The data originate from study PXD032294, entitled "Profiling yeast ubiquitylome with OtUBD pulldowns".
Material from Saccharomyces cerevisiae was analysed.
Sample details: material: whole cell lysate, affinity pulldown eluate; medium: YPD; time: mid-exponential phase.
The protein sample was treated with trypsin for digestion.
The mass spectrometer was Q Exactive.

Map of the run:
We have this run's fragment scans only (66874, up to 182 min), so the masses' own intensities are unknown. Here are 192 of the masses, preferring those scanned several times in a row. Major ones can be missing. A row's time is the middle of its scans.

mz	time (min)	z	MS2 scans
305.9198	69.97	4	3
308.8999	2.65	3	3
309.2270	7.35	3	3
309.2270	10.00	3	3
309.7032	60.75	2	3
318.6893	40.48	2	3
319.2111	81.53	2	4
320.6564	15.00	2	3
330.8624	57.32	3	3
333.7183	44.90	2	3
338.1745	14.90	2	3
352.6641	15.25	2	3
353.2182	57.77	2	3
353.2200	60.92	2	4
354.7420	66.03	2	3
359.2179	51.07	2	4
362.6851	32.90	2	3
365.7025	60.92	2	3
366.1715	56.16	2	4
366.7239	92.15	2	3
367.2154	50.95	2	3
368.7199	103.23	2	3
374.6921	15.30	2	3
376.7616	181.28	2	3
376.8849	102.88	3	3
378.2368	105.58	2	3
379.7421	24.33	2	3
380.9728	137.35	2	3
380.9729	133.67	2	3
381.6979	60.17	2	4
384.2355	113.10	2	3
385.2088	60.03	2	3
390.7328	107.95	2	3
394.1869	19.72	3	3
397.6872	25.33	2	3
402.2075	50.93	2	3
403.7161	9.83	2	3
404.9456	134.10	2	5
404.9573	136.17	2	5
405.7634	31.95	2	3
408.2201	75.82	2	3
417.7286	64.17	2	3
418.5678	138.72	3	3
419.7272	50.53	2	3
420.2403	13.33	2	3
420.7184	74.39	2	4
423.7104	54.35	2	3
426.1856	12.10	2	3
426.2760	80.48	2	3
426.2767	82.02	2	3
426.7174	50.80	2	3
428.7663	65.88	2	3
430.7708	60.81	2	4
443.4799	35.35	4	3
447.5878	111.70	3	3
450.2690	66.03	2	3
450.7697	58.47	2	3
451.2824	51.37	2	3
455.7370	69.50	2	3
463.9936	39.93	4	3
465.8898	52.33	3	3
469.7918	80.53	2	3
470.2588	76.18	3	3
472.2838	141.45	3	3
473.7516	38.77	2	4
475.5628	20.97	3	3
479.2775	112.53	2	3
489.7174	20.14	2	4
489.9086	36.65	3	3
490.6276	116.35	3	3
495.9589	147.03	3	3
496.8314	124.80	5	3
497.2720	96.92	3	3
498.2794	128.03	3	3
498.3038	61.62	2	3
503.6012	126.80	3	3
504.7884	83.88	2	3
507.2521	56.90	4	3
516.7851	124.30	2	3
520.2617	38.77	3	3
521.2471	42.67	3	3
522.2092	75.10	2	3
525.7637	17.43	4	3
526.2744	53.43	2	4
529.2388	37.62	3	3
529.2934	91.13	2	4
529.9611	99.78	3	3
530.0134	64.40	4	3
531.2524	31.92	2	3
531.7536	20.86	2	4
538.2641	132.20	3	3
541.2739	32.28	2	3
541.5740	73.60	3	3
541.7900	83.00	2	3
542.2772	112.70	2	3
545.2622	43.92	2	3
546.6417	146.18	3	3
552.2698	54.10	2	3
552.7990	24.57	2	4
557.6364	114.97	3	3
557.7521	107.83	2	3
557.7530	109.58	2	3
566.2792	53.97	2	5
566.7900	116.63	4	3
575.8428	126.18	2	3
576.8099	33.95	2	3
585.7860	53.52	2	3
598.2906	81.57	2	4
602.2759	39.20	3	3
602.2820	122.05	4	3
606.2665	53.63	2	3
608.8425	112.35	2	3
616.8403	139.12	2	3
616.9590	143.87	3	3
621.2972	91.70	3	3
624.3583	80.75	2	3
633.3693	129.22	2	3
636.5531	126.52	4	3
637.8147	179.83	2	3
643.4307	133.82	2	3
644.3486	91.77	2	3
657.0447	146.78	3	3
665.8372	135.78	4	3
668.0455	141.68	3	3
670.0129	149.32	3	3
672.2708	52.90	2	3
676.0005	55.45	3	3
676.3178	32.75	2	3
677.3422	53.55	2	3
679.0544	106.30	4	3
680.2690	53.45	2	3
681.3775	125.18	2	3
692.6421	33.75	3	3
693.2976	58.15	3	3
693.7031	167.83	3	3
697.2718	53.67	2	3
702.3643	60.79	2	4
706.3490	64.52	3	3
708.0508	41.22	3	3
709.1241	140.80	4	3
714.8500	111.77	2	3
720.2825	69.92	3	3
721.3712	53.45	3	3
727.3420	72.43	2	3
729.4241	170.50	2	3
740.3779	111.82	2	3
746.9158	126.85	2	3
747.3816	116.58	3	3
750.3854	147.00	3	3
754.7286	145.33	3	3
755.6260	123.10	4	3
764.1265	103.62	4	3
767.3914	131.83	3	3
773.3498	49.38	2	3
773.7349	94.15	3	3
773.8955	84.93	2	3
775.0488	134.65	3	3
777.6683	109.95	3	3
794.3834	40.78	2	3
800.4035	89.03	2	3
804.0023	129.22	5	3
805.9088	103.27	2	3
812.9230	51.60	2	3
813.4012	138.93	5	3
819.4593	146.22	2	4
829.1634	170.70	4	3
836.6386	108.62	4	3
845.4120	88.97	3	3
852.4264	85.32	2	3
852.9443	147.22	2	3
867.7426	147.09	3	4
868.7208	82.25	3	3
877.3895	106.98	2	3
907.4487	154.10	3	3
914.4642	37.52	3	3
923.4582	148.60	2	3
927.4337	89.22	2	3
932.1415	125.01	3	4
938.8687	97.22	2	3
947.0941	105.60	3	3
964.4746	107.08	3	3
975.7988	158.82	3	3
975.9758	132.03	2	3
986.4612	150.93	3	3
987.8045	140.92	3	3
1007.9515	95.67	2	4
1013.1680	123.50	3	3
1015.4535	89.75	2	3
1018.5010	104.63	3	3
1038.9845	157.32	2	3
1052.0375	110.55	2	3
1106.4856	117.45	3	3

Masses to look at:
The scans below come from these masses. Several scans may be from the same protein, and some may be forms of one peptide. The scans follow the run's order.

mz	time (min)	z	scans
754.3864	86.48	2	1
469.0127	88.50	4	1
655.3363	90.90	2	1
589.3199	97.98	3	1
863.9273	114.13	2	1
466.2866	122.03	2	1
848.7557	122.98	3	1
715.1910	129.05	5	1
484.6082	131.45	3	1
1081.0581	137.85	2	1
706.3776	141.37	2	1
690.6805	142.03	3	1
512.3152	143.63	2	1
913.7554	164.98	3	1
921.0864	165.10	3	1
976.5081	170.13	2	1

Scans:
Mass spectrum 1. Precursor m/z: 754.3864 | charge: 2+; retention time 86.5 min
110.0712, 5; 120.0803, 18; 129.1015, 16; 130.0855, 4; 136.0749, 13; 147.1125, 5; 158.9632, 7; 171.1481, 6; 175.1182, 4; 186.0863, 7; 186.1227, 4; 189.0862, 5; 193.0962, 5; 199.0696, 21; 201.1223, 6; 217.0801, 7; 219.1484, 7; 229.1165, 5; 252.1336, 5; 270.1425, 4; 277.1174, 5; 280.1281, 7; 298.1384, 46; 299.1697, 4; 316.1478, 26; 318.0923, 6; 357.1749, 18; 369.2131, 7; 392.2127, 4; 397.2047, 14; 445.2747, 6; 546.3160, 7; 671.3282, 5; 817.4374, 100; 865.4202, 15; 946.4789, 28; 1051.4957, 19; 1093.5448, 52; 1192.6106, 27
Sequence: ESVVFEPSSTAGGIK
Conf.: 99%
Interpreted peaks: 147.11 = y1, 445.27 = y5, 546.32 = y6, 817.44 = y9, 946.48 = y10, 1093.54 = y11, 1192.61 = y12, 217.08 = b2, 316.15 = b3, 129.10 = y1-H2O, 130.09 = y1-NH3, 199.07 = b2-H2O, 298.14 = b3-H2O, 397.20 = b4-H2O, 189.09 = a2, 186.09 = internal-AGG, 277.12 = internal-FE, 299.17 = internal-AGGI, 120.08 = F immonium

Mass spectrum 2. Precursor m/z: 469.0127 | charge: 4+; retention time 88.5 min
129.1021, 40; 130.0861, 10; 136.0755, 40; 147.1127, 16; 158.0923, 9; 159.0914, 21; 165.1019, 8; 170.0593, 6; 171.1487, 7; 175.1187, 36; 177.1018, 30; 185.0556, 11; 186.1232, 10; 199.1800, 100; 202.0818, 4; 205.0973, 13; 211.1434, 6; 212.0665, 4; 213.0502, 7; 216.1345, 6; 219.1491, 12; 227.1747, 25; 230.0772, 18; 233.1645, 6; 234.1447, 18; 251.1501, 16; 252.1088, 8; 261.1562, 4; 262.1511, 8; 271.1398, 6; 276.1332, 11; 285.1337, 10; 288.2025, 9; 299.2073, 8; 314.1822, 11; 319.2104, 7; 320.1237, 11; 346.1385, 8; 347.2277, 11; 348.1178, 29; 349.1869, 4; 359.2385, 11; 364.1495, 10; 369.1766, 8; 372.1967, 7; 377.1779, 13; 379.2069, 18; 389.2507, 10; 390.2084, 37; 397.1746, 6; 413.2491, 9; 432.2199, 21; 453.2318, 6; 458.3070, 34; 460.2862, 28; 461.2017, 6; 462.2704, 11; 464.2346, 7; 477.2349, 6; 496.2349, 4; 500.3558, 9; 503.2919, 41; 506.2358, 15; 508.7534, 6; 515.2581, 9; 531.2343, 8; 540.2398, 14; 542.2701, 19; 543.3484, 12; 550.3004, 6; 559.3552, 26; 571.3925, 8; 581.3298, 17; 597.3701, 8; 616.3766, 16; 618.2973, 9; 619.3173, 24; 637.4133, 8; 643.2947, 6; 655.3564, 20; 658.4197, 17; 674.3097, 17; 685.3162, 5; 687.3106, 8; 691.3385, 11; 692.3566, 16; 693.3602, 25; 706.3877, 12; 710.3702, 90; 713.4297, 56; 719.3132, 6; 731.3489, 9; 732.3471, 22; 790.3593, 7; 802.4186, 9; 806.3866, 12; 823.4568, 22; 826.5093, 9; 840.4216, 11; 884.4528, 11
Sequence: IHQYLFQEGVVVAK[+114.0429]K
Conf.: 40%
Interpreted peaks: 147.11 = y1, 389.25 = y2, 460.29 = y3, 559.36 = y4, 658.42 = y5, 251.15 = b2, 379.21 = b3, 542.27 = b4, 655.36 = b5, 802.42 = b6, 129.10 = y1-H2O, 130.09 = y1-NH3, 136.08 = Y immonium

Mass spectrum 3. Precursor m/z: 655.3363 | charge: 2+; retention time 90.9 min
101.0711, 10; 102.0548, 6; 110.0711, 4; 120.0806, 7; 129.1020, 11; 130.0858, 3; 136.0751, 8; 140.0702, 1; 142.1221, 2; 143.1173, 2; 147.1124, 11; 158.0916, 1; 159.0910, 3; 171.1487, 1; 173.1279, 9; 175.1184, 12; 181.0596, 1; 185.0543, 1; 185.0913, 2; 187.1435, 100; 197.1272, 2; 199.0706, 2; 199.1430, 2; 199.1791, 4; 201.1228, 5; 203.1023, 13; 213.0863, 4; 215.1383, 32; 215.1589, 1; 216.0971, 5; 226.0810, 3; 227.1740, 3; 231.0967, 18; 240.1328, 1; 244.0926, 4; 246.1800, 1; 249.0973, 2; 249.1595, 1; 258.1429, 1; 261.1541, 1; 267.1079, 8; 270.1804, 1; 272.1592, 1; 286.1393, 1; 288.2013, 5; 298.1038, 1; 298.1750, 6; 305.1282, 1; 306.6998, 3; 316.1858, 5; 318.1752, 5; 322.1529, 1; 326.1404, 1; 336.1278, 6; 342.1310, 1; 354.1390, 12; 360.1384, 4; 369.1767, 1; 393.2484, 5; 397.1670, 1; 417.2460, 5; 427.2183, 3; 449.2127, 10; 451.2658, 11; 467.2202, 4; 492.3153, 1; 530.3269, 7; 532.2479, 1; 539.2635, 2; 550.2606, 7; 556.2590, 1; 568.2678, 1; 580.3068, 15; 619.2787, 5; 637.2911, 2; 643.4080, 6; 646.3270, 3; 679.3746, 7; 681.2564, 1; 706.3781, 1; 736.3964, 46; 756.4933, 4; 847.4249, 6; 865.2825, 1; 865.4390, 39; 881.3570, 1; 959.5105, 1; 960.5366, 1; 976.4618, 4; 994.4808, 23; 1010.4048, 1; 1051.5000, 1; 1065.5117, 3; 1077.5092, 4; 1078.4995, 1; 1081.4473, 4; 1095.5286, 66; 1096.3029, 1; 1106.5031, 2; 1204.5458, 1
Sequence: TLTEEGVEYLR
Conf.: 99%
Interpreted peaks: 175.12 = y1, 288.20 = y2, 451.27 = y3, 580.31 = y4, 679.37 = y5, 736.40 = y6, 865.44 = y7, 994.48 = y8, 1095.53 = y9, 215.14 = b2, 316.19 = b3, 158.09 = y1-NH3, 847.42 = y7-H2O, 976.46 = y8-H2O, 1077.51 = y9-H2O, 1078.50 = y9-NH3, 539.26 = y9-H2O²⁺, 197.13 = b2-H2O, 298.18 = b3-H2O, 427.22 = b4-H2O, 556.26 = b5-H2O, 187.14 = a2, 646.33 = p-H2O²⁺, 203.10 = internal-TE-CO, 213.09 = internal-TE-H2O, 231.10 = internal-TE, 286.14 = internal-EGV, 342.13 = internal-TEE-H2O, 360.14 = internal-TEE, 102.05 = E immonium, 136.08 = Y immonium

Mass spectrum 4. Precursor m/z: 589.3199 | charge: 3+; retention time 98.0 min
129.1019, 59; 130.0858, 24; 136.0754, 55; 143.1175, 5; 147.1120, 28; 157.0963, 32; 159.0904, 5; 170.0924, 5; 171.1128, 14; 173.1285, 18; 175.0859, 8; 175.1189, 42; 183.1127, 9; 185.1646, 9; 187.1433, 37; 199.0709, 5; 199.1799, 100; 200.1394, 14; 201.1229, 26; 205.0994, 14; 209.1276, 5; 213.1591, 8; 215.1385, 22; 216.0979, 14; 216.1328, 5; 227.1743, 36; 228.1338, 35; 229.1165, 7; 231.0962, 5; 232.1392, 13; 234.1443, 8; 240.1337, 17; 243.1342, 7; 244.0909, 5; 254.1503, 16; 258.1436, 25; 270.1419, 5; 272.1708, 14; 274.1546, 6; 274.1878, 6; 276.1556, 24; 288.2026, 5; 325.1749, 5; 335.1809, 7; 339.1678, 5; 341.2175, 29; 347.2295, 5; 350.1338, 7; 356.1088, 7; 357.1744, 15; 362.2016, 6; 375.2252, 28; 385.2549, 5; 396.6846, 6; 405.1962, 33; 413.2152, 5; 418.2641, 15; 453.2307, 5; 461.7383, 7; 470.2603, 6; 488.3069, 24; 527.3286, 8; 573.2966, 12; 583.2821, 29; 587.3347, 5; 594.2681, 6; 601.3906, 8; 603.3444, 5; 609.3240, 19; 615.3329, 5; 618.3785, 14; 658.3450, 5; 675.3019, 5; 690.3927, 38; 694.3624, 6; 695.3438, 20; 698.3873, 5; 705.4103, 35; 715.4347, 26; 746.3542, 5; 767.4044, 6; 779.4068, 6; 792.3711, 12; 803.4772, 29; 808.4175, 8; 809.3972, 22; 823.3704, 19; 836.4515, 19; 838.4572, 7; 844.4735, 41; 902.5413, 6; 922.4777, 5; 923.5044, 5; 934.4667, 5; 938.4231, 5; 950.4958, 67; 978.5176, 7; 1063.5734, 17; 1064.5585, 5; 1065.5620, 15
Sequence: SKHNLNDLENIIVEK
Conf.: 99%
Interpreted peaks: 147.11 = y1, 276.16 = y2, 375.23 = y3, 488.31 = y4, 601.39 = y5, 715.43 = y6, 844.47 = y7, 216.13 = b2, 694.36 = b6, 809.40 = b7, 405.20 = b7²⁺, 922.48 = b8, 461.74 = b8²⁺, 583.28 = b10²⁺, 129.10 = y1-H2O, 130.09 = y1-NH3, 258.14 = y2-H2O, 698.39 = y12-H2O²⁺, 767.40 = y13-NH3²⁺, 335.18 = b3-H2O, 339.17 = b6-NH3²⁺, 792.37 = b7-NH3, 396.68 = b7-NH3²⁺, 453.23 = b8-NH3²⁺, 341.22 = internal-NII, 357.17 = internal-LEN, 470.26 = internal-LENI

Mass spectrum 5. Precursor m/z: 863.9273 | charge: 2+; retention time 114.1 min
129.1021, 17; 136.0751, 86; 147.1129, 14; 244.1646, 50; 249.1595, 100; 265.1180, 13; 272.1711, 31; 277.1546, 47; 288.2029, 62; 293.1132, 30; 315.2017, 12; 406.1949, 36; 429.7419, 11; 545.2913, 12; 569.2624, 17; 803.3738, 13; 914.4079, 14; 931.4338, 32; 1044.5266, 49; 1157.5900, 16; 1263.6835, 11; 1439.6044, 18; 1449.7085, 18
Sequence: YIEYLLQEETEAPK with an M+1 precursor
Conf.: 90%
Interpreted peaks: 147.11 = y1, 244.16 = y2, 315.20 = y3, 545.29 = y5, 803.37 = y7, 931.43 = y8, 1044.53 = y9, 1157.59 = y10, 1449.71 = y12, 277.15 = b2, 406.19 = b3, 569.26 = b4, 129.10 = y1-H2O, 914.41 = y8-NH3, 249.16 = a2, 265.12 = internal-EY-CO, 293.11 = internal-EY, 136.08 = Y immonium

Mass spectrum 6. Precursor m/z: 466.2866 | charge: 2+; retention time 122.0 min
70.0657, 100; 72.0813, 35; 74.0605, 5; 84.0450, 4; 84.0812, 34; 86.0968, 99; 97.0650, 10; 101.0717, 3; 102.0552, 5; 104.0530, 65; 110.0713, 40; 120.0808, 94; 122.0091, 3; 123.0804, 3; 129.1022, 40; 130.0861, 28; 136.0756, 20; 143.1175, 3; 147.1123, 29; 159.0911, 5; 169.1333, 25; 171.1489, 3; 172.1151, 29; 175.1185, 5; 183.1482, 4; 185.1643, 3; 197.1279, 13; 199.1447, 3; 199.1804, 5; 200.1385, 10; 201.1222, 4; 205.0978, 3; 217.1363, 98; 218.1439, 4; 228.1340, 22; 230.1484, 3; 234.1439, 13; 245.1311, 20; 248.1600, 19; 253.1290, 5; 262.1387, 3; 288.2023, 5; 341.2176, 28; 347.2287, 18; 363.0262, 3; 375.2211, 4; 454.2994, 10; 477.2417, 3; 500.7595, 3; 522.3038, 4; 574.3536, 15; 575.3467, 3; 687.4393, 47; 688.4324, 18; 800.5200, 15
Sequence: MLLNILSK
Conf.: 99%
Interpreted peaks: 147.11 = y1, 234.14 = y2, 347.23 = y3, 574.35 = y5, 687.44 = y6, 800.52 = y7, 245.13 = b2, 129.10 = y1-H2O, 130.09 = y1-NH3, 217.14 = a2, 200.14 = internal-LN-CO, 201.12 = internal-LS, 228.13 = internal-LN, 341.22 = internal-LLN, 454.30 = internal-LLNI, 84.08 = K-NH3 immonium, 86.10 = L/I immonium, 104.05 = M immonium

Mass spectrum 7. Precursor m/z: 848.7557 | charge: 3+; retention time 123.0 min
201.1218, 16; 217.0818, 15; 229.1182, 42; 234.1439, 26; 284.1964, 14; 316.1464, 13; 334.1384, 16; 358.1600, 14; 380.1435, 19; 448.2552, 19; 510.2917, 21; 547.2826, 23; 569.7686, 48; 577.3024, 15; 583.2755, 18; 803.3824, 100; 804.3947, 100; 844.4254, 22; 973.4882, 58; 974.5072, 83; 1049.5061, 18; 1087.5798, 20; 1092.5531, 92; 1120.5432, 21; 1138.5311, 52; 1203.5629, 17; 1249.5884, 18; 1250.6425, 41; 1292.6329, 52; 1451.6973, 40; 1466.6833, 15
Sequence: THKGDELIEDIAEPQEDILYSK with an M+1 precursor
Conf.: 60%
Interpreted peaks: 234.14 = y2, 510.29 = y4, 1092.55 = y9, 1292.63 = y11, 1138.53 = b10, 569.77 = b10²⁺, 1451.70 = b13, 358.16 = internal-DEL

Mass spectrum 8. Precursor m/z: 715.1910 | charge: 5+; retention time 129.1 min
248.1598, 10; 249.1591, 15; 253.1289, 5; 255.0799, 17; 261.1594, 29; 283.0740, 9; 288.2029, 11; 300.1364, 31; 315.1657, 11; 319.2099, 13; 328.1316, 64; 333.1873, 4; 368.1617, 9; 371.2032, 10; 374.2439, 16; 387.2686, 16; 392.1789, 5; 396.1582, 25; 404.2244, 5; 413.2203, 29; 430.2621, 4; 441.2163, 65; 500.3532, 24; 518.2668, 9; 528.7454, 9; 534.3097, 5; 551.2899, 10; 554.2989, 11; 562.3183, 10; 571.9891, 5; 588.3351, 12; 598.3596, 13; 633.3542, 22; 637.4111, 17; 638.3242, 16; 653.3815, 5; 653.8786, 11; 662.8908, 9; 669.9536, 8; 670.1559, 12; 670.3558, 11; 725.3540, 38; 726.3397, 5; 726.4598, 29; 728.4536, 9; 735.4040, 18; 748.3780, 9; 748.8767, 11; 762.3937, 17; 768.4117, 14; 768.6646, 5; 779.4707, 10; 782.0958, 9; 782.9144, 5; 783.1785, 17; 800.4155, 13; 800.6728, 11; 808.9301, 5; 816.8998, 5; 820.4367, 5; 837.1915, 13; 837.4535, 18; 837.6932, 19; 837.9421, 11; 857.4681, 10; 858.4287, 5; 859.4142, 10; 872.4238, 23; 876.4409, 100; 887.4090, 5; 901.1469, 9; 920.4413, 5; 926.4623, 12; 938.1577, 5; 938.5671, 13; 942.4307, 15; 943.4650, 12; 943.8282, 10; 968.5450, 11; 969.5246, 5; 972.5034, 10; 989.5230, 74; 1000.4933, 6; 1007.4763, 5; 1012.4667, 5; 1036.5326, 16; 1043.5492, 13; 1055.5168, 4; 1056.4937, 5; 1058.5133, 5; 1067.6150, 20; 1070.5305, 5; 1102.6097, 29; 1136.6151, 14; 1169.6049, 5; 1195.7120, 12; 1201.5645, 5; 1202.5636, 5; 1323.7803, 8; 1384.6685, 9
Sequence: none found

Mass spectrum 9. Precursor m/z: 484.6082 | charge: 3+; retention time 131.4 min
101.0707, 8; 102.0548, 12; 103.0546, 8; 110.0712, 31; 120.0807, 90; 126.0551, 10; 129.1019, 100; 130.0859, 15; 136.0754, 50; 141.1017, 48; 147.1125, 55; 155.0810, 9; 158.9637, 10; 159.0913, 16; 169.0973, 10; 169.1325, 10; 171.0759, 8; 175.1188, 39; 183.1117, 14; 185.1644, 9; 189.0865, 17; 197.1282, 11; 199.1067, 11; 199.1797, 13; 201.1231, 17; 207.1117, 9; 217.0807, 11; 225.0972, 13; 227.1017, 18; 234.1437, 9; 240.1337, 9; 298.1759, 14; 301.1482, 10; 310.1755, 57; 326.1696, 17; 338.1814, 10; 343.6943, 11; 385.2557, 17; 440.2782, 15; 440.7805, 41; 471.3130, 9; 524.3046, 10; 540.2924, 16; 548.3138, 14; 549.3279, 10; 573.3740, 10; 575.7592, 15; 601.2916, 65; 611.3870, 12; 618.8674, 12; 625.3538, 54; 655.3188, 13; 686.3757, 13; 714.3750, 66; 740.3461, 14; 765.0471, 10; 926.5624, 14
Sequence: SELRDIITTLYK
Conf.: 99%
Interpreted peaks: 147.11 = y1, 310.18 = y2, 524.30 = y4, 625.35 = y5, 217.08 = b2, 601.29 = b5, 301.15 = b5²⁺, 714.38 = b6, 129.10 = y1-H2O, 130.09 = y1-NH3, 189.09 = a2, 686.38 = a6, 102.05 = E immonium, 136.08 = Y immonium

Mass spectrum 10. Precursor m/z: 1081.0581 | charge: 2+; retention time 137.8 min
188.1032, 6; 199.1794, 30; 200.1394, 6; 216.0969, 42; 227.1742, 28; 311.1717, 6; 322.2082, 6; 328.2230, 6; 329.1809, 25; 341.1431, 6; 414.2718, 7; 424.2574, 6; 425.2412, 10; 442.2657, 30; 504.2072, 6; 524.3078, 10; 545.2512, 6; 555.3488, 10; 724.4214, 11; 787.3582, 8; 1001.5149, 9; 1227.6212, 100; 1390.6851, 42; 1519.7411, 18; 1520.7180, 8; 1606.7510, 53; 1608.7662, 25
Sequence: LITNISEYPENYSLTYLK
Conf.: 99%
Interpreted peaks: 524.31 = y4, 724.42 = y6, 1001.51 = y8, 1227.62 = y10, 1390.69 = y11, 1519.74 = y12, 1606.75 = y13, 227.17 = b2, 328.22 = b3, 442.27 = b4, 555.35 = b5, 424.26 = b4-H2O, 425.24 = b4-NH3, 199.18 = a2, 414.27 = a4, 188.10 = internal-TN-CO, 216.10 = internal-TN, 311.17 = internal-ITN-H2O, 329.18 = internal-ITN, 341.14 = internal-PEN, 504.21 = internal-YPEN

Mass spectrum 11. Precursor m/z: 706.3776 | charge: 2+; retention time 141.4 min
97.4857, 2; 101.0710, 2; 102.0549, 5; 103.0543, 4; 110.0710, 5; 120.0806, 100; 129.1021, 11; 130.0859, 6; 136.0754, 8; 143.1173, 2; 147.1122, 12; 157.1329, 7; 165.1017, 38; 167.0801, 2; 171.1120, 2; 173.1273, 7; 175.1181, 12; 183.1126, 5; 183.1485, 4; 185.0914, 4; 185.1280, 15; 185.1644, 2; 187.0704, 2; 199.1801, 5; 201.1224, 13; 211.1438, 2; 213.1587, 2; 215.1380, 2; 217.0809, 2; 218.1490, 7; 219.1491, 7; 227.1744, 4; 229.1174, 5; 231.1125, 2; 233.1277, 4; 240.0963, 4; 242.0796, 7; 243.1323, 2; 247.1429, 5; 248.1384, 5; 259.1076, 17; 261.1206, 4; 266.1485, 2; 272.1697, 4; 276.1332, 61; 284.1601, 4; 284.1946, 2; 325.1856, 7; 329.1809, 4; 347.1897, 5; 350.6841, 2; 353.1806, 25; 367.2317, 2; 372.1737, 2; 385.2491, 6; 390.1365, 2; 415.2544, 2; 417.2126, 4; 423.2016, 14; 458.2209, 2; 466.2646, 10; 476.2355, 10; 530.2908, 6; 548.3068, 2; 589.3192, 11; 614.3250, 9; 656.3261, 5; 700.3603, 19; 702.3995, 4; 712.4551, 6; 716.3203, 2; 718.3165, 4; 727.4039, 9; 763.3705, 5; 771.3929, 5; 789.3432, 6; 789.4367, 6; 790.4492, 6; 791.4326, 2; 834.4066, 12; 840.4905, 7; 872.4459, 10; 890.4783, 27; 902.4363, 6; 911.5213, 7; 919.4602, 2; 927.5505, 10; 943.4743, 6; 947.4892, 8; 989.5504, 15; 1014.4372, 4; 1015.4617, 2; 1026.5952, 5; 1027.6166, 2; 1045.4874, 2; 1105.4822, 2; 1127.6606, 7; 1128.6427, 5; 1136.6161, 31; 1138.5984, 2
Sequence: FQFVTSIIEEAK
Conf.: 99%
Interpreted peaks: 147.11 = y1, 218.15 = y2, 347.19 = y3, 476.24 = y4, 589.32 = y5, 702.40 = y6, 789.44 = y7, 890.48 = y8, 989.55 = y9, 1136.62 = y10, 276.13 = b2, 423.20 = b3, 129.10 = y1-H2O, 130.09 = y1-NH3, 201.12 = y2-NH3, 329.18 = y3-H2O, 458.22 = y4-H2O, 259.11 = b2-NH3, 248.14 = a2, 199.18 = internal-II-CO, 215.14 = internal-IE-CO, 219.15 = internal-FV-CO, 227.17 = internal-II, 243.13 = internal-IE, 247.14 = internal-FV, 372.17 = internal-IEE, 415.25 = internal-TSII, 101.07 = Q immonium, 102.05 = E immonium, 120.08 = F immonium

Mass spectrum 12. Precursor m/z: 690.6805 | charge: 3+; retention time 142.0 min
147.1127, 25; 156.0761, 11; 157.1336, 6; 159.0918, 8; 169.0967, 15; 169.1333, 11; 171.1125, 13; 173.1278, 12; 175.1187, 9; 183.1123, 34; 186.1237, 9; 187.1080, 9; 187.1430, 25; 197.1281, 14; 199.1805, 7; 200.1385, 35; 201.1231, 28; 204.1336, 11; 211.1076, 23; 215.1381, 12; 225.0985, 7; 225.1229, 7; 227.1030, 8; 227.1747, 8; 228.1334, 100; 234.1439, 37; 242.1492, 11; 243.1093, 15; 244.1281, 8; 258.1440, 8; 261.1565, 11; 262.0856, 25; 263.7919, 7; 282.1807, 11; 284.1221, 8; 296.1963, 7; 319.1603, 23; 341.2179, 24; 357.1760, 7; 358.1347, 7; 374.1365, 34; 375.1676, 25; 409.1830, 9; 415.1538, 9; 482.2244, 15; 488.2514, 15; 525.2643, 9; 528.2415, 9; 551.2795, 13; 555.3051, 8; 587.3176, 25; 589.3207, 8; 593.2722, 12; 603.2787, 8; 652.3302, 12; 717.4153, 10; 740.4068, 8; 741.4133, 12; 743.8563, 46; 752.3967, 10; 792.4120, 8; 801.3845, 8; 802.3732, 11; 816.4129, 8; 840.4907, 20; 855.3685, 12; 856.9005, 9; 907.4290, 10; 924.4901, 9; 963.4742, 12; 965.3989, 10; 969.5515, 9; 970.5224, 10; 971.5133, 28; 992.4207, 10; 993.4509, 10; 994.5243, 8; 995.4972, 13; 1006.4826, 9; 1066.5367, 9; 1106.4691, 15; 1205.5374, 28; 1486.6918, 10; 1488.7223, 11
Sequence: INLQDPAIVNHFDC[+45.9877]PLSK
Conf.: 90%
Interpreted peaks: 147.11 = y1, 234.14 = y2, 593.27 = y5, 855.37 = y7, 992.42 = y8, 1106.47 = y9, 1205.54 = y10, 603.28 = y10²⁺, 1486.69 = y13, 743.86 = y13²⁺, 801.38 = y14²⁺, 228.13 = b2, 341.22 = b3, 752.40 = b7, 856.90 = y15-NH3²⁺, 211.11 = b2-NH3, 200.14 = a2, 282.18 = internal-PAI, 284.12 = internal-DPA, 357.18 = internal-LQD

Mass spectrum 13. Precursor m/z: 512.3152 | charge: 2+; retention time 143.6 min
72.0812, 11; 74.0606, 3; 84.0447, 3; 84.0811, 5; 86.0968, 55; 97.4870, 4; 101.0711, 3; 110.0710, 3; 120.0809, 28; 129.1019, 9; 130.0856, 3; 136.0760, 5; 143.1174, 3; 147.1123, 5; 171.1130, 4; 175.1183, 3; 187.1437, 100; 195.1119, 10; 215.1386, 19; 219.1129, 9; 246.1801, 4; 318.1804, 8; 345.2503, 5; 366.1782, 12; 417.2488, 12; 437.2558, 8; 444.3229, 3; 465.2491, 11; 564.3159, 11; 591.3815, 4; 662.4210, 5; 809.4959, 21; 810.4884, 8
Sequence: TLFAFVVVK
Conf.: 99%
Interpreted peaks: 147.11 = y1, 246.18 = y2, 345.25 = y3, 444.32 = y4, 591.38 = y5, 662.42 = y6, 809.50 = y7, 215.14 = b2, 129.10 = y1-H2O, 130.09 = y1-NH3, 74.06 = a1, 187.14 = a2, 219.11 = internal-FA, 318.18 = internal-AFV, 366.18 = internal-FAF, 417.25 = internal-AFVV, 465.25 = internal-FAFV, 72.08 = V immonium, 84.08 = K-NH3 immonium, 86.10 = L/I immonium, 120.08 = F immonium

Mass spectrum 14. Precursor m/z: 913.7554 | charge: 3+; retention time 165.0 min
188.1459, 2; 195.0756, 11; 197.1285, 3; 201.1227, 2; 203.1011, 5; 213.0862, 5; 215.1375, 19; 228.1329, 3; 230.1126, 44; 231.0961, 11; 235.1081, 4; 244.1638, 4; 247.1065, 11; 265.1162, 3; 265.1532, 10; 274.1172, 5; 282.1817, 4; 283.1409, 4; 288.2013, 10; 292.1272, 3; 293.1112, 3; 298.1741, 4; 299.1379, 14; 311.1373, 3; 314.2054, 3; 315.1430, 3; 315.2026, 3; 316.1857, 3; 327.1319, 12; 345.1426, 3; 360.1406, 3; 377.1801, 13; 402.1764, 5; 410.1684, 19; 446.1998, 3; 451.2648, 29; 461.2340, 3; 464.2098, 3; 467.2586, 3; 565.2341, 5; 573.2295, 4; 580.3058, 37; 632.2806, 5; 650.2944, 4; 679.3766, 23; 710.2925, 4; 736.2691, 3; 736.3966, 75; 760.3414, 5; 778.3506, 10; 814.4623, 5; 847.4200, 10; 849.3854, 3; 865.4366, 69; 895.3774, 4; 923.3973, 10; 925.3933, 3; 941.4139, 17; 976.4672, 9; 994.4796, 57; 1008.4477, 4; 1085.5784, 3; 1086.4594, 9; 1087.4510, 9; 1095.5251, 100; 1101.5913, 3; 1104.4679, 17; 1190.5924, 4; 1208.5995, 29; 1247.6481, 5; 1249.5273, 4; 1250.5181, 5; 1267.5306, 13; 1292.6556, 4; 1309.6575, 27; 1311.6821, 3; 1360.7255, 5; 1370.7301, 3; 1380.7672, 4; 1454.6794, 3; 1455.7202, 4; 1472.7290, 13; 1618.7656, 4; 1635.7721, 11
Against scan 3, the neutral mass is about 1429.59 Da heavier. Shared peaks include scan 3's y2, y3, y4, y5, y6, y7, y8 and y9.
Sequence: TQFSWQYYYYTLTEEGVEYLR
Conf.: 99%
Interpreted peaks: 288.20 = y2, 451.26 = y3, 580.31 = y4, 679.38 = y5, 736.40 = y6, 865.44 = y7, 994.48 = y8, 1095.53 = y9, 1208.60 = y10, 1309.66 = y11, 1472.73 = y12, 1635.77 = y13, 230.11 = b2, 377.18 = b3, 464.21 = b4, 650.29 = b5, 778.35 = b6, 941.41 = b7, 1104.47 = b8, 1267.53 = b9, 847.42 = y7-H2O, 976.47 = y8-H2O, 1190.59 = y10-H2O, 1618.77 = y13-NH3, 213.09 = b2-NH3, 446.20 = b4-H2O, 632.28 = b5-H2O, 760.34 = b6-H2O, 923.40 = b7-H2O, 1086.46 = b8-H2O, 1087.45 = b8-NH3, 1249.53 = b9-H2O, 1250.52 = b9-NH3, 197.13 = internal-TL-H2O, 203.10 = internal-TE-CO, 215.14 = internal-TL, 231.10 = internal-TE, 235.11 = internal-FS, 247.11 = internal-YT-H2O, 265.12 = internal-YT, 274.12 = internal-SW, 292.13 = internal-QY, 293.11 = internal-EY, 298.17 = internal-TLT-H2O, 299.14 = internal-YY-CO, 315.14 = internal-WQ, 316.19 = internal-TLT, 327.13 = internal-YY, 360.14 = internal-TEE, 402.18 = internal-SWQ, 565.23 = internal-SWQY

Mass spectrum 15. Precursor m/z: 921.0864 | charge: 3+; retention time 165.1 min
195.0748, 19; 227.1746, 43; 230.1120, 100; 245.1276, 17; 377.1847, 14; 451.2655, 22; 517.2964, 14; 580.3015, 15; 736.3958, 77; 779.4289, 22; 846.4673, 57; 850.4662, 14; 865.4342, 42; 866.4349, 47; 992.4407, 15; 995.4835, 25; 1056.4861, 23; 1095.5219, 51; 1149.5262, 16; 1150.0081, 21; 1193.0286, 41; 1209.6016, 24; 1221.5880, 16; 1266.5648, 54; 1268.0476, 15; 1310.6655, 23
Sequence: TQFSWQYYYYTLTEEGVEYLR, carrying a sodium ion in place of a proton (+21.982 Da) at an undetermined site
Conf.: 40%
Interpreted peaks: 451.27 = y3, 580.30 = y4, 736.40 = y6, 865.43 = y7, 992.44 = y15²⁺, 1056.49 = y16²⁺, 1149.53 = y17²⁺, 1193.03 = y18²⁺, 1266.56 = y19²⁺, 230.11 = b2, 377.18 = b3

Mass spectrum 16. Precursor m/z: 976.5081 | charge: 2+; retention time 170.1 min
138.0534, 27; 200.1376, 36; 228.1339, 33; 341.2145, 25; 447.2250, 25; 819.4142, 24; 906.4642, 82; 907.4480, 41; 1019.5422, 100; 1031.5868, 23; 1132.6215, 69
Sequence: NILESC[+45.9877]LLLSASTLGNTR with an M+1 precursor
Conf.: 90%
Interpreted peaks: 447.23 = y4, 819.41 = y8, 906.46 = y9, 1019.54 = y10, 1132.62 = y11, 228.13 = b2, 341.21 = b3, 200.14 = a2

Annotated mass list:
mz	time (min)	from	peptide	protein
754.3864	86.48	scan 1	ESVVFEPSSTAGGIK	FRT1
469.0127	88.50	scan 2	IHQYLFQEGVVVAK[+114.0429]K (only a guess)	RPS10A (or a close relative), if the peptide is right
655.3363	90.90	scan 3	TLTEEGVEYLR	RPS10A (or a close relative)
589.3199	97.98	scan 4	SKHNLNDLENIIVEK	PEP3
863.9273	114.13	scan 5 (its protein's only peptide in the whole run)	YIEYLLQEETEAPK with an M+1 precursor	BYE1 (rests on one peptide)
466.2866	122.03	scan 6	MLLNILSK	NOP9
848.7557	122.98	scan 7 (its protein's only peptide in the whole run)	THKGDELIEDIAEPQEDILYSK with an M+1 precursor (uncertain)	BYE1, if the peptide is right (rests on one peptide)
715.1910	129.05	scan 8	unlabelled	-
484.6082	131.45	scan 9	SELRDIITTLYK	NOP9
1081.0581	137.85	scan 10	LITNISEYPENYSLTYLK	PEP3
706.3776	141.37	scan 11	FQFVTSIIEEAK	NOP9
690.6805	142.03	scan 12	INLQDPAIVNHFDC[+45.9877]PLSK	PEP3
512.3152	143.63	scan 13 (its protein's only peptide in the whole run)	TLFAFVVVK	BYE1 (rests on one peptide)
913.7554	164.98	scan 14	TQFSWQYYYYTLTEEGVEYLR	RPS10A (or a close relative)
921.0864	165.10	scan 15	TQFSWQYYYYTLTEEGVEYLR with a sodium ion in place of a proton (+21.982 Da) (unlocalised) (only a guess)	RPS10A (or a close relative), if the peptide is right
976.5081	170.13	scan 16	NILESC[+45.9877]LLLSASTLGNTR with an M+1 precursor	NOP9

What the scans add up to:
- Scans 3 and 14: 2 peptides of Small ribosomal subunit protein eS10A (RPS10A, Q08745). These scans cover residues 57-77 of its 105 residues. Each could also come from a close relative. Scans 2 and 15 may belong here too.
- Scans 4, 10 and 12: 3 peptides of Vacuolar membrane protein PEP3 (PEP3, P27801). These scans cover residues 41-58, 597-614 and 876-890 of its 918 residues.
- Scans 5 and 13: 2 peptides of Transcription factor BYE1 (BYE1, P36106). These scans cover residues 16-29 and 581-589 of its 594 residues. Scan 7 may belong here too.
- Scans 6, 9, 11 and 16: 4 peptides of Nucleolar protein 9 (NOP9, P47077). These scans cover residues 83-94, 260-271, 459-476 and 546-553 of its 666 residues.